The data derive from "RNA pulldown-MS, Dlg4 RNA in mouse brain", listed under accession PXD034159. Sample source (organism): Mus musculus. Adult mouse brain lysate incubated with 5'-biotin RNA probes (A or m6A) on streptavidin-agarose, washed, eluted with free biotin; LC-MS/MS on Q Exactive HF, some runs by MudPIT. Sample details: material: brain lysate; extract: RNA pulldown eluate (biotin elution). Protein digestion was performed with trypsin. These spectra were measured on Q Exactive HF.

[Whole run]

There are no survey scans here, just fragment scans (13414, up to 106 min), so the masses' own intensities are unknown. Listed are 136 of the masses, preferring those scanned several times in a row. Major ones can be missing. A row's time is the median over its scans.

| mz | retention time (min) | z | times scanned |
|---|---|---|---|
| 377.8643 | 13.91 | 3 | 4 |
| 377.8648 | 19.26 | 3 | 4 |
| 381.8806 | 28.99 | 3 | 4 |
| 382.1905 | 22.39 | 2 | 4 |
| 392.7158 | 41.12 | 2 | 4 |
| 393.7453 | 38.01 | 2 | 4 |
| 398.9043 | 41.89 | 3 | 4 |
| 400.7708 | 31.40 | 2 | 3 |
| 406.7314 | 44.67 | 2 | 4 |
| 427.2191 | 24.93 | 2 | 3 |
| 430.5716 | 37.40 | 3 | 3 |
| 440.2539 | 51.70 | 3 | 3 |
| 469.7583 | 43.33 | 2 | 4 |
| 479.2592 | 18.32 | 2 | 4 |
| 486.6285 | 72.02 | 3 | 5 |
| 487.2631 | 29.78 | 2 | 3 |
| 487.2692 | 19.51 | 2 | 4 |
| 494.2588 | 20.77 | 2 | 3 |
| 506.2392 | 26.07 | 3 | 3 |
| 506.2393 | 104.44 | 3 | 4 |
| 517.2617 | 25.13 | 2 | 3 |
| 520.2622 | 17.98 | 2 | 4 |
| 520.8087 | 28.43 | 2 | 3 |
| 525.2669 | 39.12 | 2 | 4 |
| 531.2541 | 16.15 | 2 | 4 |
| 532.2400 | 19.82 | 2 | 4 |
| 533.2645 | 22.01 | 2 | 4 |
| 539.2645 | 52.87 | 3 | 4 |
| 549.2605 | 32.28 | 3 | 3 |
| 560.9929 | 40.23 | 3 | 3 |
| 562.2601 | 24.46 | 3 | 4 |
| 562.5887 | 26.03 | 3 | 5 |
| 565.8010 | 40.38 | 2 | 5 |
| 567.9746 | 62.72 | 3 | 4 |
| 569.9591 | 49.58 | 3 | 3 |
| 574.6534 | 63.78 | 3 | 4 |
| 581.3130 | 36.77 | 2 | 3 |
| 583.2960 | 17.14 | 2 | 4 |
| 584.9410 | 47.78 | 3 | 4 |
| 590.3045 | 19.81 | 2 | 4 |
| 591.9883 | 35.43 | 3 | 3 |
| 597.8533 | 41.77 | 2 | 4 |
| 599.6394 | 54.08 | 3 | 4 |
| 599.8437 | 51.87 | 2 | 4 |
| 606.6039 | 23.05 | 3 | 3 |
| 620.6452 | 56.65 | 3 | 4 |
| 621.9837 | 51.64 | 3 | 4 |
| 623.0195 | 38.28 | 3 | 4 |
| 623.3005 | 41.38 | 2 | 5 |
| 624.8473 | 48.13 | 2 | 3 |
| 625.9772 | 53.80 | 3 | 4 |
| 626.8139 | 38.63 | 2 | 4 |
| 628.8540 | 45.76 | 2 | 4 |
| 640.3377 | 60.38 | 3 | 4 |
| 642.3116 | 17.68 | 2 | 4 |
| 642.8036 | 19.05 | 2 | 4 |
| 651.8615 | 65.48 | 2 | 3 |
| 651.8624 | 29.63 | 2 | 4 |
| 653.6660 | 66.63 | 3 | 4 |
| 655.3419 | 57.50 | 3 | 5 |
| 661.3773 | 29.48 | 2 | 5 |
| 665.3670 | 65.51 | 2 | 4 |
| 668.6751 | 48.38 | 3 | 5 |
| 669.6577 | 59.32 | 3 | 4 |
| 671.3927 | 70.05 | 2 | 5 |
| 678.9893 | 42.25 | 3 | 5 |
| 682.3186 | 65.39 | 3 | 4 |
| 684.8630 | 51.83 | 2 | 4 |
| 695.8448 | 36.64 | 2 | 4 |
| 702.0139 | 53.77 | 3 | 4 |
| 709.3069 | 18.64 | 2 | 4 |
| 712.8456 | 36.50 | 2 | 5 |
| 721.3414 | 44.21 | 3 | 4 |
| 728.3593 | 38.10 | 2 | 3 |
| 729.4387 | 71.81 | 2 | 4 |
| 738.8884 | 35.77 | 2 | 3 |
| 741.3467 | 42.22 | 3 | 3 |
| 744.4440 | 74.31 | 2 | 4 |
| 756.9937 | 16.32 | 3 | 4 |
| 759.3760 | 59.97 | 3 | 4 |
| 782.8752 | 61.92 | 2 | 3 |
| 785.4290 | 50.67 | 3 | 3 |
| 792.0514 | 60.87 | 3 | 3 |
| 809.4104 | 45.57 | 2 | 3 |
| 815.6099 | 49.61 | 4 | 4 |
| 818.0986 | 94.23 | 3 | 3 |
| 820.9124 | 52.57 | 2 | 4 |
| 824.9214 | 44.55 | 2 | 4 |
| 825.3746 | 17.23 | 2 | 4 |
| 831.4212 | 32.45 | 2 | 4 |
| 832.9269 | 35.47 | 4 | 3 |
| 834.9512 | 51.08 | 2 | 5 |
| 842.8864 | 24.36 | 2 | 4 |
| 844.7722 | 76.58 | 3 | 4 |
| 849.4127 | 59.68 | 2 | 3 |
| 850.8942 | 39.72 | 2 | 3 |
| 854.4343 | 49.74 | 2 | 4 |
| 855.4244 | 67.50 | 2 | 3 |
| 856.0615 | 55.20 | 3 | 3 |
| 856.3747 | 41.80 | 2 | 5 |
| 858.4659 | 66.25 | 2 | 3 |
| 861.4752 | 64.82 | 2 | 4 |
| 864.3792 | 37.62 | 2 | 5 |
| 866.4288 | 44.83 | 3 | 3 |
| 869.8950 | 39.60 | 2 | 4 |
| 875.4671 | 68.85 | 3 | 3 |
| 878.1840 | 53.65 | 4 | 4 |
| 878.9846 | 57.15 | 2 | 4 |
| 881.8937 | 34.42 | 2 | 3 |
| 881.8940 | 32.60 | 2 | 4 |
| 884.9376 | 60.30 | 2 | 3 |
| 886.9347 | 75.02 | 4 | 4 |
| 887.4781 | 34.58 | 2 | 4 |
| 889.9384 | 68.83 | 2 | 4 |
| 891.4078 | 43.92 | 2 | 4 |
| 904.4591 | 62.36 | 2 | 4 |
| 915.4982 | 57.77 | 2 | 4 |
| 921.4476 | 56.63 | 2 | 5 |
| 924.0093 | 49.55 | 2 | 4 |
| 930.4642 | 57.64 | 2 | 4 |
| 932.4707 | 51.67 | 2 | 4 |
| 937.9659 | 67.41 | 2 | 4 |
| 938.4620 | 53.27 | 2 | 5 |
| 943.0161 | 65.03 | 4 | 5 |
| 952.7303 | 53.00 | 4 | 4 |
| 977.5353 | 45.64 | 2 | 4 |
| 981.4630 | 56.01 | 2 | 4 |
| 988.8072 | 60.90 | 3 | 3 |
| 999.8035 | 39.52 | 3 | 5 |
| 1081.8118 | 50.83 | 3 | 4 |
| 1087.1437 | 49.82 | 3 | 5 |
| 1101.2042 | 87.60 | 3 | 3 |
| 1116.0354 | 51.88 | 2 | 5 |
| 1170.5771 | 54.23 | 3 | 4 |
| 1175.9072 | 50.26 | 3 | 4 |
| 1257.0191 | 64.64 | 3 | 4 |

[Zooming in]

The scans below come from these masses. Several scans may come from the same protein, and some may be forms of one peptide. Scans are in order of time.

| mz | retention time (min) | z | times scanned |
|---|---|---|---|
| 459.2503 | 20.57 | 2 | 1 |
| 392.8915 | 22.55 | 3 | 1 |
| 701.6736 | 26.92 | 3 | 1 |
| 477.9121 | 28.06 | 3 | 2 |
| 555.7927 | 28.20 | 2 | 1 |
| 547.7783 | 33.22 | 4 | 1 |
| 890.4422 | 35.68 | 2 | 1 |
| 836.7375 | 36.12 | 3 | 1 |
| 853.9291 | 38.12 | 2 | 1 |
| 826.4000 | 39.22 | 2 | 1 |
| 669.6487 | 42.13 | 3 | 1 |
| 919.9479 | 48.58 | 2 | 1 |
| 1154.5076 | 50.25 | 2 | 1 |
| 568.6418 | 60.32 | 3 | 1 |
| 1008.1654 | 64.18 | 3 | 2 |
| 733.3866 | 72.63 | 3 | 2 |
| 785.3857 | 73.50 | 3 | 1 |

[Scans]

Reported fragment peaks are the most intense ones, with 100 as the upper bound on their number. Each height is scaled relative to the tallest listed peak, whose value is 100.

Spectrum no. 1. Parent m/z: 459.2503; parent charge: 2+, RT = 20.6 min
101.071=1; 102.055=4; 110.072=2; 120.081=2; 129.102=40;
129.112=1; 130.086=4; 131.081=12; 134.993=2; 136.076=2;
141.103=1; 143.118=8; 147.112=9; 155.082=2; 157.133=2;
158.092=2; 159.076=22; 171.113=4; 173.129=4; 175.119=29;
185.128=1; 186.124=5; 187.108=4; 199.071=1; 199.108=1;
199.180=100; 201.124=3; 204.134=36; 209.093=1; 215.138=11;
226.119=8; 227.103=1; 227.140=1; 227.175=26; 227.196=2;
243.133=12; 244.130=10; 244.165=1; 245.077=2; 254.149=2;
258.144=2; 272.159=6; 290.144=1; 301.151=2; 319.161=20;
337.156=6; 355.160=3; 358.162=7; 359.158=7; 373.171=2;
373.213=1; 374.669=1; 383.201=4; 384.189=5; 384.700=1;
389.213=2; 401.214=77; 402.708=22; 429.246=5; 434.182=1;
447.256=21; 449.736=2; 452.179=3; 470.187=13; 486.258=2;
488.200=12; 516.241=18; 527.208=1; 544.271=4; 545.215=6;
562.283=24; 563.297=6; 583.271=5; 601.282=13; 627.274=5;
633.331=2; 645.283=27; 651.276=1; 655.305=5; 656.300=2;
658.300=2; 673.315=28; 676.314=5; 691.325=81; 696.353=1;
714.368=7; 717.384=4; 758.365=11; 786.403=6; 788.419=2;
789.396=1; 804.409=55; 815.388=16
Proposed peptide: KN[Deamidated]DLELGK
P(correct): 0.85
Competing matches: none
From: Zinc finger protein 638 (Znf638, Q61464)
Assigned peaks: immonium E (102.055), y1-18 (129.102), y1-17 (130.086), y1 (147.112), y2-18 (186.124), y2-17 (187.108), y2 (204.134), b2-18 (226.119), b2-17 (227.103), b2 (244.130), b3 (359.158), b5-18 (583.271), b5 (601.282), b6-18 (696.353), b6 (714.368), y7 (789.396)

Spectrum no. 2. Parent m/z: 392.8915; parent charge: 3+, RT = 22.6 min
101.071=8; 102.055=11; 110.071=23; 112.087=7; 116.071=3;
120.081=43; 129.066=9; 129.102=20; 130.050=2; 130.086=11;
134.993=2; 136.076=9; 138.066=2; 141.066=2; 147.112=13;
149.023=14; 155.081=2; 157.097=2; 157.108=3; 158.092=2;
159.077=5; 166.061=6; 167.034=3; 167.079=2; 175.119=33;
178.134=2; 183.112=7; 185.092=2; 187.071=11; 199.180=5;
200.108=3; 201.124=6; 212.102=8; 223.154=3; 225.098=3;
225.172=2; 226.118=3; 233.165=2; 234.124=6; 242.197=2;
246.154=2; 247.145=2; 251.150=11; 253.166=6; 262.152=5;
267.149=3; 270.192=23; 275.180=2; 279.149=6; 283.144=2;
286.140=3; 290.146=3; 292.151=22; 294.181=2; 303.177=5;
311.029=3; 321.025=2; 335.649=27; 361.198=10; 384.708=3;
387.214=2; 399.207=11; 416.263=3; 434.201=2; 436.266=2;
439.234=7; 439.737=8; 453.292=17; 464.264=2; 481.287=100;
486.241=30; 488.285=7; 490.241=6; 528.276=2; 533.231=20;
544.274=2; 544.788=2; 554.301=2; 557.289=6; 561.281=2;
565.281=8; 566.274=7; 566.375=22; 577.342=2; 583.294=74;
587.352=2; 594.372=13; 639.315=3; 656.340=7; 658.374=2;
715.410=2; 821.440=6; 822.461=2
Proposed peptide: RLPNLPSHSR
P(correct): 0.99
Competing matches: none
From: Zinc finger protein 638 (Znf638, Q61464)
Assigned peaks: immonium H (110.071), immonium R-17 (112.087), internal PS-28 (157.097), y1-18 (157.108), y1-17 (158.092), y1 (175.119), internal PS (185.092), y3(2+) (200.108), internal PN (212.102), internal SH (225.098), a2 (242.197), b2-17 (253.166), y2 (262.152), b2 (270.192), y5-18(2+) (283.144), y5(2+) (292.151), parent-17(3+) (387.214), y3 (399.207), a4 (453.292), b4-17 (464.264), b4 (481.287), y4 (486.241), y5-18 (565.281), a5 (566.375), b5-17 (577.342), y5 (583.294), b5 (594.372)

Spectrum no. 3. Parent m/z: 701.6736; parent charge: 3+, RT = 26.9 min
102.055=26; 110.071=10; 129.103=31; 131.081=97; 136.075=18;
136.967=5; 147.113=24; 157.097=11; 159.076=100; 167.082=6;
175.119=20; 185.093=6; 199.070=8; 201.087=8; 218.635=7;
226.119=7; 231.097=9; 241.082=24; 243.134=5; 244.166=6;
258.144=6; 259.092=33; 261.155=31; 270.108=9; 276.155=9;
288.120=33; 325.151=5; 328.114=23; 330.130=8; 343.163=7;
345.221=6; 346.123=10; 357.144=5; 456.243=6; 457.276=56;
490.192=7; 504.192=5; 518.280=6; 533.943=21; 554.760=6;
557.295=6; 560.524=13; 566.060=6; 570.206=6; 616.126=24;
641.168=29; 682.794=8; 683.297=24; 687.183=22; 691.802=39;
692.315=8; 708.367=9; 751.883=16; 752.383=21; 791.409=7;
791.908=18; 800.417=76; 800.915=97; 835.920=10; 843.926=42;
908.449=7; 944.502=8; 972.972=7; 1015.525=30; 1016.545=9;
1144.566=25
Proposed peptide: SAEESPSGTLEATEKEPVNK
P(correct): 0.99
Competing matches: none
From: Zinc finger protein 638 (Znf638, Q61464)
Assigned peaks: immonium E (102.055), y1-18 (129.103), y2(2+) (131.081), y1 (147.113), internal SP-28 (157.097), b2 (159.076), internal SP-18 (167.082), internal SP (185.093), internal AE (201.087), internal TE (231.097), internal EE-18 (241.082), internal LE (243.134), internal EK (258.144), internal EE (259.092), y2 (261.155), b3-18 (270.108), b3 (288.120), internal EES-18 (328.114), internal AEE (330.130), internal PSGT (343.163), internal EES (346.123), internal PSGTL (456.243), y4 (457.276), b5 (504.192), y13(2+) (708.367), y14(2+) (751.883), y14(2+) 13C (752.383), y15-18(2+) (791.409), y15-17(2+) (791.908), y15(2+) (800.417), y15(2+) 13C (800.915), y16(2+) (843.926), y17(2+) (908.449), y8 (944.502), y18(2+) (972.972)

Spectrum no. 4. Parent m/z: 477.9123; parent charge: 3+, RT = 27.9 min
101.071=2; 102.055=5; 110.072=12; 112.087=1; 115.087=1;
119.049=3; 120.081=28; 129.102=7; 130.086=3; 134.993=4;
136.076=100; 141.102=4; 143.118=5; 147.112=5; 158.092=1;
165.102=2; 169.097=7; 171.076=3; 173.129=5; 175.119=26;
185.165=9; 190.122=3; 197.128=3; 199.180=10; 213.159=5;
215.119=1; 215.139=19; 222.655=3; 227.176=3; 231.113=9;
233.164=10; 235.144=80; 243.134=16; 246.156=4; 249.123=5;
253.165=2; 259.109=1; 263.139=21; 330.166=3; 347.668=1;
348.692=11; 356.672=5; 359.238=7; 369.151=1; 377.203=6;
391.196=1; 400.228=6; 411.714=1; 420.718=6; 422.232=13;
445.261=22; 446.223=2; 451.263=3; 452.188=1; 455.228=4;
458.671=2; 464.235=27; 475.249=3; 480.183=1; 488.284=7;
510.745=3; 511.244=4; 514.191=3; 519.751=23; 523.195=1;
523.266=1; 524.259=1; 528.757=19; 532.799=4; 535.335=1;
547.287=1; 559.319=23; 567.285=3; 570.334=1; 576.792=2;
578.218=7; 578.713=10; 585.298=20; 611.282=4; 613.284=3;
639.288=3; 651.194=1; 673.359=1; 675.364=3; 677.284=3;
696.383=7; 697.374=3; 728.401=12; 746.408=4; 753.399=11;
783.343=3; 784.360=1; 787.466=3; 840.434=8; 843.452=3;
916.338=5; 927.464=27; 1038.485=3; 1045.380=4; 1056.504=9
Proposed peptide: YVIESSGHAELAR
P(correct): 0.99
Competing matches: none
From: Synaptopodin (Synpo, Q8CC35)
Assigned peaks: immonium E (102.055), immonium H (110.072), immonium R-17 (112.087), immonium Y (136.076), y1-17 (158.092), y1 (175.119), internal VI-28 (185.165), internal VI (213.159), internal IE-28 (215.139), a2 (235.144), internal IE (243.134), y2 (246.156), b2 (263.139), internal IES (330.166), y6(2+) (348.692), y3 (359.238), internal SSGH (369.151), y7(2+) (377.203), y8-18(2+) (411.714), y8(2+) (420.718), y9-18(2+) (455.228), y9(2+) (464.235), y4 (488.284), y10-18(2+) (519.751), y10(2+) (528.757), y5 (559.319), y11(2+) (585.298), y6 (696.383), y7 (753.399), y8 (840.434), y9 (927.464), y10-18 (1038.485), y10 (1056.504)

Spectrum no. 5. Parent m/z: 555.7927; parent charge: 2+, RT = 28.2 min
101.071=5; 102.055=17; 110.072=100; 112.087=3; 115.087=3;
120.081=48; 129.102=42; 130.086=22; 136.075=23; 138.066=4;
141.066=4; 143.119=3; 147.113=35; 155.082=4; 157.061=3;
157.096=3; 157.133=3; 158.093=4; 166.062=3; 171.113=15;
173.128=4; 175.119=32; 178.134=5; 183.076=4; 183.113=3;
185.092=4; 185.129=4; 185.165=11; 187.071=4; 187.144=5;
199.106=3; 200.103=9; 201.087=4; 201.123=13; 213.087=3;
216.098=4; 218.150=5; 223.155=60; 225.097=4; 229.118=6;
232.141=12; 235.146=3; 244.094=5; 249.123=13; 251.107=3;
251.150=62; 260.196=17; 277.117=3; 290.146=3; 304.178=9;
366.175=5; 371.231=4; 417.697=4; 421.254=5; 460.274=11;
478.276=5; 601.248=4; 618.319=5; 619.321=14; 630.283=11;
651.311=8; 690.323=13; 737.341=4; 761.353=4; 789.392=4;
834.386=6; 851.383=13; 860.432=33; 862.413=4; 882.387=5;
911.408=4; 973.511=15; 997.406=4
Proposed peptide: HLAVDDAELK
P(correct): 0.99
Competing matches: none
From: a variant or close relative of Zinc finger protein 638 (Znf638, Q61464)
Assigned peaks: immonium E (102.055), immonium H (110.072), y1-18 (129.102), y1-17 (130.086), internal AV-28 (143.119), y1 (147.113), internal LA-28 (157.133), internal AV (171.113), internal AE-18 (183.076), internal LA (185.129), internal DA (187.071), internal AE (201.087), a2 (223.155), b2 (251.150), y2 (260.196), b3-18 (304.178), y3-18 (371.231), b4 (421.254), y4 (460.274), b6 (651.311), y6 (690.323), y7 (789.392), b8 (851.383), y8 (860.432), y9 (973.511)

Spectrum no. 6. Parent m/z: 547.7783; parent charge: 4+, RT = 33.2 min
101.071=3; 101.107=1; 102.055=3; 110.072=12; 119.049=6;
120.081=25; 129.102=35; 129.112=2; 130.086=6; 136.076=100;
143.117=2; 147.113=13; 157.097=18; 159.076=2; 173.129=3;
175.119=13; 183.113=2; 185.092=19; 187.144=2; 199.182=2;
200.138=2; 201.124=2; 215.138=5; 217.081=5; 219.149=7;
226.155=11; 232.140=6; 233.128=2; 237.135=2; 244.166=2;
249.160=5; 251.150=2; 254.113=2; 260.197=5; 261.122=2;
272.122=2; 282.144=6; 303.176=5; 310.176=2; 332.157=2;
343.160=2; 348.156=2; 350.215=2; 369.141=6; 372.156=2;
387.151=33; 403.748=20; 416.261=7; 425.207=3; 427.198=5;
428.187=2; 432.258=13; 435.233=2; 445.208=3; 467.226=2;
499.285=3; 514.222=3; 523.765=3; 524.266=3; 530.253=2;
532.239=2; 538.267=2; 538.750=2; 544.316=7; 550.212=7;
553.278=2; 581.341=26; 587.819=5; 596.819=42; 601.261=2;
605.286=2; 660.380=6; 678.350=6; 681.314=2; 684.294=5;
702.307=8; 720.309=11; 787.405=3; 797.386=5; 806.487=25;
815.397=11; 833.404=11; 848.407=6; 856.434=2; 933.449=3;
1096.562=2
Proposed peptide: SPPSYSTLYPSSDPKPSHLK
P(correct): 0.98
Competing matches: none
From: Synaptopodin (Synpo, Q8CC35)
Assigned peaks: immonium K (101.107), immonium H (110.072), y1-18 (129.102), y1-17 (130.086), immonium Y (136.076), y1 (147.113), a2 (157.097), b2 (185.092), internal TL-28 (187.144), internal TL (215.138), internal PK (226.155), internal YP-28 (233.128), internal HL (251.150), internal PSS-18 (254.113), y2 (260.197), internal YP (261.122), internal PSS (272.122), b3 (282.144), internal PSY (348.156), internal PSSD (387.151), y7(2+) (403.748), internal PSHL (435.233), internal PPSY (445.208), b5 (532.239), y5 (581.341), y11-18(2+) (587.819), y11(2+) (596.819), b6-18 (601.261), internal PKPSHL (660.380), y12(2+) (678.350), b7-18 (702.307), y7 (806.487), b8-18 (815.397), b8 (833.404)

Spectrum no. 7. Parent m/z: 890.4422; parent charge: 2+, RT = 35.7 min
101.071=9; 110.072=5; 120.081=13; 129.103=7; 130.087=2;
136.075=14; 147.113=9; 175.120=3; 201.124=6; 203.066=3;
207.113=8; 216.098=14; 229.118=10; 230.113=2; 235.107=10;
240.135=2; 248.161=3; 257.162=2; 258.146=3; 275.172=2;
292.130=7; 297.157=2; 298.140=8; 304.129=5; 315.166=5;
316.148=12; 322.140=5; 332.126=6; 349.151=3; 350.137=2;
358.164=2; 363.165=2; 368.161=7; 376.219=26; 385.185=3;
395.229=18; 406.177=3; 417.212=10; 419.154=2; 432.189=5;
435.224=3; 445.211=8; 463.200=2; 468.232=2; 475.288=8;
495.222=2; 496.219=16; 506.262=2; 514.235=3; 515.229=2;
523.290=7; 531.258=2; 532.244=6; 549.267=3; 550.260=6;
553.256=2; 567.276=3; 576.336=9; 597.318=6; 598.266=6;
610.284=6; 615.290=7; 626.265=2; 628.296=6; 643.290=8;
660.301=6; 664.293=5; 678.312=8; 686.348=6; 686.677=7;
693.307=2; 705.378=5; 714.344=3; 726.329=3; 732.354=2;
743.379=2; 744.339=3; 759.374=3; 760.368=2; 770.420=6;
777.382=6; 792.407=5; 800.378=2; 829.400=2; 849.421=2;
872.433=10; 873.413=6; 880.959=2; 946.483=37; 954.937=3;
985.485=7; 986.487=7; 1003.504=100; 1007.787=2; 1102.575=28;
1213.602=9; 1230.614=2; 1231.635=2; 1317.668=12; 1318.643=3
Proposed peptide: LDSFSQVGPGSETVTQK
P(correct): 0.99
Competing matches: none
From: Zinc finger protein 638 (Znf638, Q61464)
Assigned peaks: immonium Q (101.071), immonium F (120.081), y1-18 (129.103), y1-17 (130.087), y1 (147.113), a2 (201.124), internal DS (203.066), internal SF-28 (207.113), internal SQ (216.098), b2 (229.118), internal TQ (230.113), internal SF (235.107), y2-18 (257.162), y2-17 (258.146), y2 (275.172), internal SQV-18 (297.157), b3-18 (298.140), internal SFS-18 (304.129), internal SQV (315.166), b3 (316.148), internal SFS (322.140), internal DSF-18 (332.126), internal DSF (350.137), internal FSQ (363.165), y3 (376.219), b4-18 (445.211), y4 (475.288), b5-18 (532.244), y5 (576.336), b6-18 (660.301), b6 (678.312), y6 (705.378), b7-18 (759.374), b7 (777.382), y7 (792.407), y8 (849.421), y9 (946.483), y10-18 (985.485), y10-17 (986.487), y10 (1003.504), y11 (1102.575), y12-17 (1213.602), y13 (1317.668)

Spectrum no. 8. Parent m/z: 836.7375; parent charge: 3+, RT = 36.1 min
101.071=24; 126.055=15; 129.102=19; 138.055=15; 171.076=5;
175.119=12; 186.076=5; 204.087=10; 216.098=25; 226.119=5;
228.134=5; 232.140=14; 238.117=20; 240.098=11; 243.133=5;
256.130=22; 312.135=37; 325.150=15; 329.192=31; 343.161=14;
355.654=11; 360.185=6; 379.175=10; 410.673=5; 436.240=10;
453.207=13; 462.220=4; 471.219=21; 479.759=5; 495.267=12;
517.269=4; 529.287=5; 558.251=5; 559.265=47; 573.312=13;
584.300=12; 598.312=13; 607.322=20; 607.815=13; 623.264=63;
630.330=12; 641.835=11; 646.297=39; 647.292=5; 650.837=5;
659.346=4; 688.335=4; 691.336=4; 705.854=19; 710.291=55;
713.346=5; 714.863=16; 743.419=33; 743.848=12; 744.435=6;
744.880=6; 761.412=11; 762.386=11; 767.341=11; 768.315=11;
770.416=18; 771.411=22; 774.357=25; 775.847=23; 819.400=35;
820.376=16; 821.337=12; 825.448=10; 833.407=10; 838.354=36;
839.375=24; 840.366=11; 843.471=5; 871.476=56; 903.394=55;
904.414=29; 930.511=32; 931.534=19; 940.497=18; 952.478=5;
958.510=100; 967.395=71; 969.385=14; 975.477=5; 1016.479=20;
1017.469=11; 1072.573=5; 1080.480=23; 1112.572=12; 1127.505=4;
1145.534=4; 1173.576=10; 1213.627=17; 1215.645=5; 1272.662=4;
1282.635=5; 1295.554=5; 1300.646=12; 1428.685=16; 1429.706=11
Proposed peptide: TARPFGIQSPGTSQIEQSPM[Oxidation]M[Oxidation]GR
P(correct): 0.99
Competing matches: none
From: Synaptopodin (Synpo, Q8CC35)
Assigned peaks: immonium Q (101.071), y1 (175.119), internal QS (216.098), y2 (232.140), internal PGT-18 (238.117), internal IE (243.133), internal PGT (256.130), y5(2+) (312.135), b3 (329.192), internal SPGT (343.161), y6(2+) (355.654), y3 (379.175), y7-18(2+) (410.673), b8(2+) (436.240), internal PGTSQ (471.219), b9(2+) (479.759), y5-64 (559.265), b5 (573.312), internal PGTSQI (584.300), b12-18(2+) (598.312), b12(2+) (607.322), y5 (623.264), b6 (630.330), b13-18(2+) (641.835), y6-64 (646.297), b13(2+) (650.837), b14-18(2+) (705.854), y6 (710.291), b14(2+) (714.863), b7 (743.419), y14-64(2+) (743.848), y14-17(2+) (767.341), b15(2+) (771.411), y7-64 (774.357), y14(2+) (775.847), y7-17 (821.337), y7 (838.354), b8 (871.476), y8-64 (903.394), a9 (930.511), b9-18 (940.497), b9 (958.510), y8 (967.395), y9-64 (1016.479), y9 (1080.480), b11 (1112.572), b12 (1213.627), a13 (1272.662), b13-18 (1282.635), y11 (1295.554), b13 (1300.646)

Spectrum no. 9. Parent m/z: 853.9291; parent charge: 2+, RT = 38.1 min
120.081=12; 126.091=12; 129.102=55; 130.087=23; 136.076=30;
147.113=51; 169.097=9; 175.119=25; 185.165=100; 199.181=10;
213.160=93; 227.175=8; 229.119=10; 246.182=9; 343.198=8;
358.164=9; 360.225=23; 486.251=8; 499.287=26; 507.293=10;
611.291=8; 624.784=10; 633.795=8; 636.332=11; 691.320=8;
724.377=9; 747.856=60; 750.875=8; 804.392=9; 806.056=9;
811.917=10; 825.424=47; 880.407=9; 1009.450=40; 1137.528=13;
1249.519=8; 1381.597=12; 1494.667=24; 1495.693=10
Proposed peptide: VILDEKEEDEFNVK
P(correct): 0.99
Competing matches: none
From: Zinc finger protein 638 (Znf638, Q61464)
Assigned peaks: immonium F (120.081), y1-18 (129.102), y1-17 (130.087), y1 (147.113), a2 (185.165), internal IL-28 (199.181), b2 (213.160), internal IL (227.175), internal LD (229.119), y2 (246.182), y3-17 (343.198), y3 (360.225), y4 (507.293), y10-18(2+) (624.784), y10(2+) (633.795), y5 (636.332), y11(2+) (691.320), y12(2+) (747.856), y13(2+) (804.392), y7 (880.407), y8 (1009.450), y9 (1137.528), y11 (1381.597), y12 (1494.667)

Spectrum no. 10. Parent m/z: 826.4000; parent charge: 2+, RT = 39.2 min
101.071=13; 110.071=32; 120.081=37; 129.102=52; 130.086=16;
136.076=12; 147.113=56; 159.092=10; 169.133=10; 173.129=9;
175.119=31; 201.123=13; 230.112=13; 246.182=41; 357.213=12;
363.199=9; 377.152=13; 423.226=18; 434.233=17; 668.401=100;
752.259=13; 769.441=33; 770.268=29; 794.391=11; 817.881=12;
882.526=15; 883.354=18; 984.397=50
Proposed peptide: WDDESHITPPVEVK
P(correct): 0.90
Competing matches: none
From: Zinc finger protein 638 (Znf638, Q61464)
Assigned peaks: immonium H (110.071), y1-18 (129.102), y1-17 (130.086), y1 (147.113), immonium W (159.092), y2 (246.182), y3-18 (357.213), y6 (668.401), b6-18 (752.259), y7 (769.441), b6 (770.268), parent-17(2+) (817.881), y8 (882.526), b7 (883.354), b8 (984.397)

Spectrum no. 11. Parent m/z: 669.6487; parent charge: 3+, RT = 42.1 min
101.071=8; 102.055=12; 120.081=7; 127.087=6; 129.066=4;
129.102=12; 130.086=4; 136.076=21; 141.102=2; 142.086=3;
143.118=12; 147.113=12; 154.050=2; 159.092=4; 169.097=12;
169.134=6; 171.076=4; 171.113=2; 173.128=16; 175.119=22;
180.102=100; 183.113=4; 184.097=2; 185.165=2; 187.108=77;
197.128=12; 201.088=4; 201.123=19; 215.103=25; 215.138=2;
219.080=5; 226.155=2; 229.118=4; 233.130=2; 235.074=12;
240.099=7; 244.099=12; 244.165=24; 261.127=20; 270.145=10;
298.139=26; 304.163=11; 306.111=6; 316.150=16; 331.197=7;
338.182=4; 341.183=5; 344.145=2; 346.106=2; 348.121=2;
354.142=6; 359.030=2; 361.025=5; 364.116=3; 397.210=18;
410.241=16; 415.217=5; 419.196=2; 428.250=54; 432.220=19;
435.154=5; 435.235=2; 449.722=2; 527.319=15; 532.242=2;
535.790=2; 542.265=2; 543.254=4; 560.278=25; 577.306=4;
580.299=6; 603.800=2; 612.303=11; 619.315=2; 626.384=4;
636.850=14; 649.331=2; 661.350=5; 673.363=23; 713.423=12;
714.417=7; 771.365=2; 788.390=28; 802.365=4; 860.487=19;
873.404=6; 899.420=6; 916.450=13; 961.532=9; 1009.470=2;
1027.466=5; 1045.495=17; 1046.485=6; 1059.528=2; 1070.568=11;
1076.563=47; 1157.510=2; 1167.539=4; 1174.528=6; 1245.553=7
Proposed peptide: DVTVLSM[Oxidation]AEEQDLQQER
P(correct): 0.99
Competing matches: none
From: Zinc finger protein 638 (Znf638, Q61464)
Assigned peaks: immonium Q (101.071), immonium E (102.055), y1 (175.119), a2 (187.108), b2 (215.103), b3-18 (298.139), y2 (304.163), internal SM[Oxidation]A (306.111), b3 (316.150), internal M[Oxidation]AE (348.121), b4-18 (397.210), b4 (415.217), internal LSM[Oxidation]A (419.196), y3 (432.220), internal SM[Oxidation]AE (435.154), y7-18(2+) (449.722), y4-18 (542.265), y4-17 (543.254), y4 (560.278), y5 (673.363), y6-17 (771.365), y6 (788.390), y7-17 (899.420), y7 (916.450), y8 (1045.495), y9-17 (1157.510), y9 (1174.528)
Further peaks fit a co-eluting peptide: IM[Oxidation]NTFSVVPSPK, charge 2, m/z 668.35; its peaks: y1 (147.113), y2 (244.165), b2 (261.127), y3 (331.197), y4 (428.250), y5 (527.319), y6 (626.384), y7 (713.423), y8 (860.487), y9 (961.532)

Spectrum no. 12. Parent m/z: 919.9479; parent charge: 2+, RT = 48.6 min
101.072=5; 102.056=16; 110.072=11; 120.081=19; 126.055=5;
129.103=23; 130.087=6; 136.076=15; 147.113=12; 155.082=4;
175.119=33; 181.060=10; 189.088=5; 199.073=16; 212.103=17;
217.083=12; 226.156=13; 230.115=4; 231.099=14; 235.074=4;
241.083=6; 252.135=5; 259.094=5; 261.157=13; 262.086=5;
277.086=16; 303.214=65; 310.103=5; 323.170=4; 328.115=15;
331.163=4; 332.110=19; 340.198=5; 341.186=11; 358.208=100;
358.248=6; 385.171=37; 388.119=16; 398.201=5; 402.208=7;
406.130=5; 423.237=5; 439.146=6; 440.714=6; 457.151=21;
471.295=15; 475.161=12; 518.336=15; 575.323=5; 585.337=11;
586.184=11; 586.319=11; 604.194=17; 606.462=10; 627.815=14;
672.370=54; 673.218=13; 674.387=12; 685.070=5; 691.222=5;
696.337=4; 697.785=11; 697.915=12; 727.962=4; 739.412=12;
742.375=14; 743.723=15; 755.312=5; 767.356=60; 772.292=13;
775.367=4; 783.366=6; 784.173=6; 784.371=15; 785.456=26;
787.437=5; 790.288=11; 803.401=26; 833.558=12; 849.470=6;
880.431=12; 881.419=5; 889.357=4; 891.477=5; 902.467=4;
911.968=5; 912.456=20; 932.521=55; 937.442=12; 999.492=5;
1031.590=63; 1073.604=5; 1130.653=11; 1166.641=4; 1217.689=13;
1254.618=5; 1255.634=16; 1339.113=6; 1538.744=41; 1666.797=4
Proposed peptide: ESEEM[Oxidation]SVVFISNLPNK
P(correct): 0.99
Competing matches: none
From: Zinc finger protein 638 (Znf638, Q61464)
Assigned peaks: a1 (102.056), immonium F (120.081), y1-18 (129.103), y1-17 (130.087), y1 (147.113), a2 (189.088), b2-18 (199.073), internal PN (212.103), b2 (217.083), internal EE-28 (231.099), internal M[Oxidation]S (235.074), internal EE-18 (241.083), internal EE (259.094), y2 (261.157), internal EM[Oxidation] (277.086), b3-18 (328.115), y3-18 (340.198), y3-17 (341.186), y3 (358.208), internal EEM[Oxidation]-18 (388.119), internal EEM[Oxidation] (406.130), b4-18 (457.151), y4 (471.295), b4 (475.161), y5 (585.337), b5-18 (604.194), y6 (672.370), b6-18 (691.222), y7 (785.456), b7-18 (790.288), y14-17(2+) (803.401), b8-18 (889.357), y8 (932.521), y9 (1031.590), y10 (1130.653), y11 (1217.689)

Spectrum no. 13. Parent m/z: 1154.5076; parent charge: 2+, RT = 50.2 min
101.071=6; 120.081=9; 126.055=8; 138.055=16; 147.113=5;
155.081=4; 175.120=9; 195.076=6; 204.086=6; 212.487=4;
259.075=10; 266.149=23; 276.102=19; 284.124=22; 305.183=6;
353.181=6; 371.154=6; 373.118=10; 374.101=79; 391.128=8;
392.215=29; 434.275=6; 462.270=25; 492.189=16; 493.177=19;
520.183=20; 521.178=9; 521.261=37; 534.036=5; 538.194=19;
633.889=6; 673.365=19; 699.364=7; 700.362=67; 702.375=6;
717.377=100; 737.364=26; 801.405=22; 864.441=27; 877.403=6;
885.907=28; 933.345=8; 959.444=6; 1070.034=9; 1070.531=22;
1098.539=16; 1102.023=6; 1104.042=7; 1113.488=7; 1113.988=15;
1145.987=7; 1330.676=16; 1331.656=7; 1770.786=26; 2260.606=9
Proposed peptide: QM[Oxidation]DFPGESSSQSFFPVESGTK
P(correct): 0.99
Competing matches: none
From: Zinc finger protein 638 (Znf638, Q61464)
Assigned peaks: a1 (101.071), immonium F (120.081), y1 (147.113), internal PG (155.081), b2-17 (259.075), b2 (276.102), internal PGE (284.124), y3 (305.183), internal PGES (371.154), b3-18 (373.118), b3-17 (374.101), b3 (391.128), y4 (392.215), b4-18 (520.183), b4-17 (521.178), y5 (521.261), b4 (538.194), y7-18 (699.364), y7-17 (700.362), y7 (717.377), y8 (864.441), y17-17(2+) (877.403), y17(2+) (885.907), y18(2+) (959.444), y10 (1098.539), parent-17(2+) (1145.987), y17 (1770.786)

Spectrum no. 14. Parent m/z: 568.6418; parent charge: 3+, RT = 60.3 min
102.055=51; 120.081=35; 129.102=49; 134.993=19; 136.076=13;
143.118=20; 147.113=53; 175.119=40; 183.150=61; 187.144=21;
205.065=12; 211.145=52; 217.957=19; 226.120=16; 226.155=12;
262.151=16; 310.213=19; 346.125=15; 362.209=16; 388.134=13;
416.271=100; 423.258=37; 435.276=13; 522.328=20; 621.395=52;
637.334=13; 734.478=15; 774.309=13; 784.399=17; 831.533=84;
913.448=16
Proposed peptide: VASEEEEVPLVVYLK
P(correct): 0.99
Competing matches: none
From: Synaptopodin (Synpo, Q8CC35)
Assigned peaks: immonium E (102.055), y1-18 (129.102), immonium Y (136.076), a2 (143.118), y1 (147.113), internal PL-28 (183.150), internal PL (211.145), internal VPL (310.213), internal SEE (346.125), internal VVY (362.209), internal EEE (388.134), y7(2+) (416.271), y3 (423.258), y4 (522.328), y5 (621.395), y6 (734.478), b7 (774.309), y7 (831.533)

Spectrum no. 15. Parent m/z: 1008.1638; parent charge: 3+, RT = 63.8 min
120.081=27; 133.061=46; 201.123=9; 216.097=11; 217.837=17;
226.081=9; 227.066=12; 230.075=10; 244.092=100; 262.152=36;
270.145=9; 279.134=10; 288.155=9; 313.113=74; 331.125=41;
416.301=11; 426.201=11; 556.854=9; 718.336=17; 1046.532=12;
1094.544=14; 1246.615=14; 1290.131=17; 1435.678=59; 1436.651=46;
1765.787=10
Proposed peptide: DQSLSSN[Deamidated]SILLVSELPEDGFTEEDIRK
P(correct): 0.40
Competing matches: none
From: Zinc finger protein 638 (Znf638, Q61464), if the peptide is right
Assigned peaks: immonium F (120.081), internal SL (201.123), a2 (216.097), b2-18 (226.081), b2-17 (227.066), b2 (244.092), internal SLS-18 (270.145), internal SLS (288.155), b3-18 (313.113), b3 (331.125), y3 (416.301), b4-18 (426.201), y12(2+) (718.336), y9 (1094.544), y22(2+) (1246.615), y23(2+) (1290.131), y12 (1435.678)

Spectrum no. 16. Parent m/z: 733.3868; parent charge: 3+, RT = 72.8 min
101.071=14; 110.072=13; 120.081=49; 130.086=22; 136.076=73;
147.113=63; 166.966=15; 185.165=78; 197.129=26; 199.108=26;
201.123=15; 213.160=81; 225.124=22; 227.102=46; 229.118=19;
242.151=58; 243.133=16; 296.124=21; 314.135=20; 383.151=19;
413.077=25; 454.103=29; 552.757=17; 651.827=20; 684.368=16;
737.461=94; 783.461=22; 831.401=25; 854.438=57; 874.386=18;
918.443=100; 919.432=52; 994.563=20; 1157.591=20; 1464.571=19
Proposed peptide: VILQLESPESALSM[Oxidation]YNFLK
P(correct): 0.90
Competing matches: none
From: Zinc finger protein 638 (Znf638, Q61464)
Assigned peaks: immonium Q (101.071), immonium F (120.081), y1-17 (130.086), immonium Y (136.076), y1 (147.113), a2 (185.165), internal PE-28 (199.108), internal LS (201.123), b2 (213.160), internal LE-18 (225.124), internal PE (227.102), internal LQ (242.151), internal LE (243.133), internal ESP-18 (296.124), internal ESP (314.135), y5 (684.368), b7 (783.461), y6 (831.401), y7-64 (854.438), y7 (918.443)

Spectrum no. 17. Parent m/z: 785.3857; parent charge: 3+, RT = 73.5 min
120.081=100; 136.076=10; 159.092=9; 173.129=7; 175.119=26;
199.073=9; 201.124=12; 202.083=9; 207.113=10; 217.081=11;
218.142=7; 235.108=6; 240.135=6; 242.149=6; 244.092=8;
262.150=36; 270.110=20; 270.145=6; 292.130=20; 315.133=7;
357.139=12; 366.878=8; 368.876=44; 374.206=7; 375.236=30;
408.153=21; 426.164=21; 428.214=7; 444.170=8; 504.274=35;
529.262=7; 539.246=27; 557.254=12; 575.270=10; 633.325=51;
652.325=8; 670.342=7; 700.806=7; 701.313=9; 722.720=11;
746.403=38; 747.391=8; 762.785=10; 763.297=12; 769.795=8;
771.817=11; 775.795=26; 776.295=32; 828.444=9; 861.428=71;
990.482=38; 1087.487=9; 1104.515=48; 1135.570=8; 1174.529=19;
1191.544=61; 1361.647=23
Proposed peptide: ESASSILASFGLSNEDLEELSR
P(correct): 0.99
Competing matches: none
From: Zinc finger protein 638 (Znf638, Q61464)
Assigned peaks: immonium F (120.081), internal SI-28 (173.129), y1 (175.119), b2-18 (199.073), internal SI (201.124), internal SN (202.083), internal SF-28 (207.113), b2 (217.081), internal SF (235.108), internal NE (244.092), y2 (262.150), b3-18 (270.110), internal SFG (292.130), b4-18 (357.139), y3 (375.236), b5-18 (444.170), y4 (504.274), b6-18 (557.254), b6 (575.270), y5 (633.325), b7-18 (670.342), y6 (746.403), y7 (861.428), y8 (990.482), y9-17 (1087.487), y9 (1104.515), y10-17 (1174.529), y10 (1191.544), y12 (1361.647)

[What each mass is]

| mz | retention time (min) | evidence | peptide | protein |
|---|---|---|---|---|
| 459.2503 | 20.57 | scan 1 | KN[Deamidated]DLELGK | Znf638 |
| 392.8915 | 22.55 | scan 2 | RLPNLPSHSR | Znf638 |
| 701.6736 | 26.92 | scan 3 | SAEESPSGTLEATEKEPVNK | Znf638 |
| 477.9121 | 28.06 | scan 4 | YVIESSGHAELAR | Synpo |
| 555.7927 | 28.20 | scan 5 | HLAVDDAELK | a variant or close relative of Znf638 |
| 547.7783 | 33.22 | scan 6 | SPPSYSTLYPSSDPKPSHLK | Synpo |
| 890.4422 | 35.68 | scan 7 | LDSFSQVGPGSETVTQK | Znf638 |
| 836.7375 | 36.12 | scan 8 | TARPFGIQSPGTSQIEQSPM[Oxidation]M[Oxidation]GR | Synpo |
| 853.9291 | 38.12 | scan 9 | VILDEKEEDEFNVK | Znf638 |
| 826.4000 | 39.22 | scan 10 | WDDESHITPPVEVK | Znf638 |
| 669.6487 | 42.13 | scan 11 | DVTVLSM[Oxidation]AEEQDLQQER | Znf638 |
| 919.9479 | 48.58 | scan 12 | ESEEM[Oxidation]SVVFISNLPNK | Znf638 |
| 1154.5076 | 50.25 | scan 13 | QM[Oxidation]DFPGESSSQSFFPVESGTK | Znf638 |
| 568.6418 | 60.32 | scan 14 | VASEEEEVPLVVYLK | Synpo |
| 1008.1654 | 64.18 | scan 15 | DQSLSSN[Deamidated]SILLVSELPEDGFTEEDIRK (only a guess) | Znf638, if the peptide is right |
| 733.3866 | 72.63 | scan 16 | VILQLESPESALSM[Oxidation]YNFLK | Znf638 |
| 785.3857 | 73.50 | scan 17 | ESASSILASFGLSNEDLEELSR | Znf638 |

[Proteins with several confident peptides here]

- Scans 1, 2, 3, 5, 7, 9, 10, 11, 12, 13, 16 and 17: 12 peptides of Zinc finger protein 638 (Znf638, Q61464) or of its close relatives. Scan 15 may belong here too.
- Scans 4, 6, 8 and 14: 4 peptides of Synaptopodin (Synpo, Q8CC35). These scans cover residues 256-270, 471-493, 567-586 and 725-737 of its 929 residues.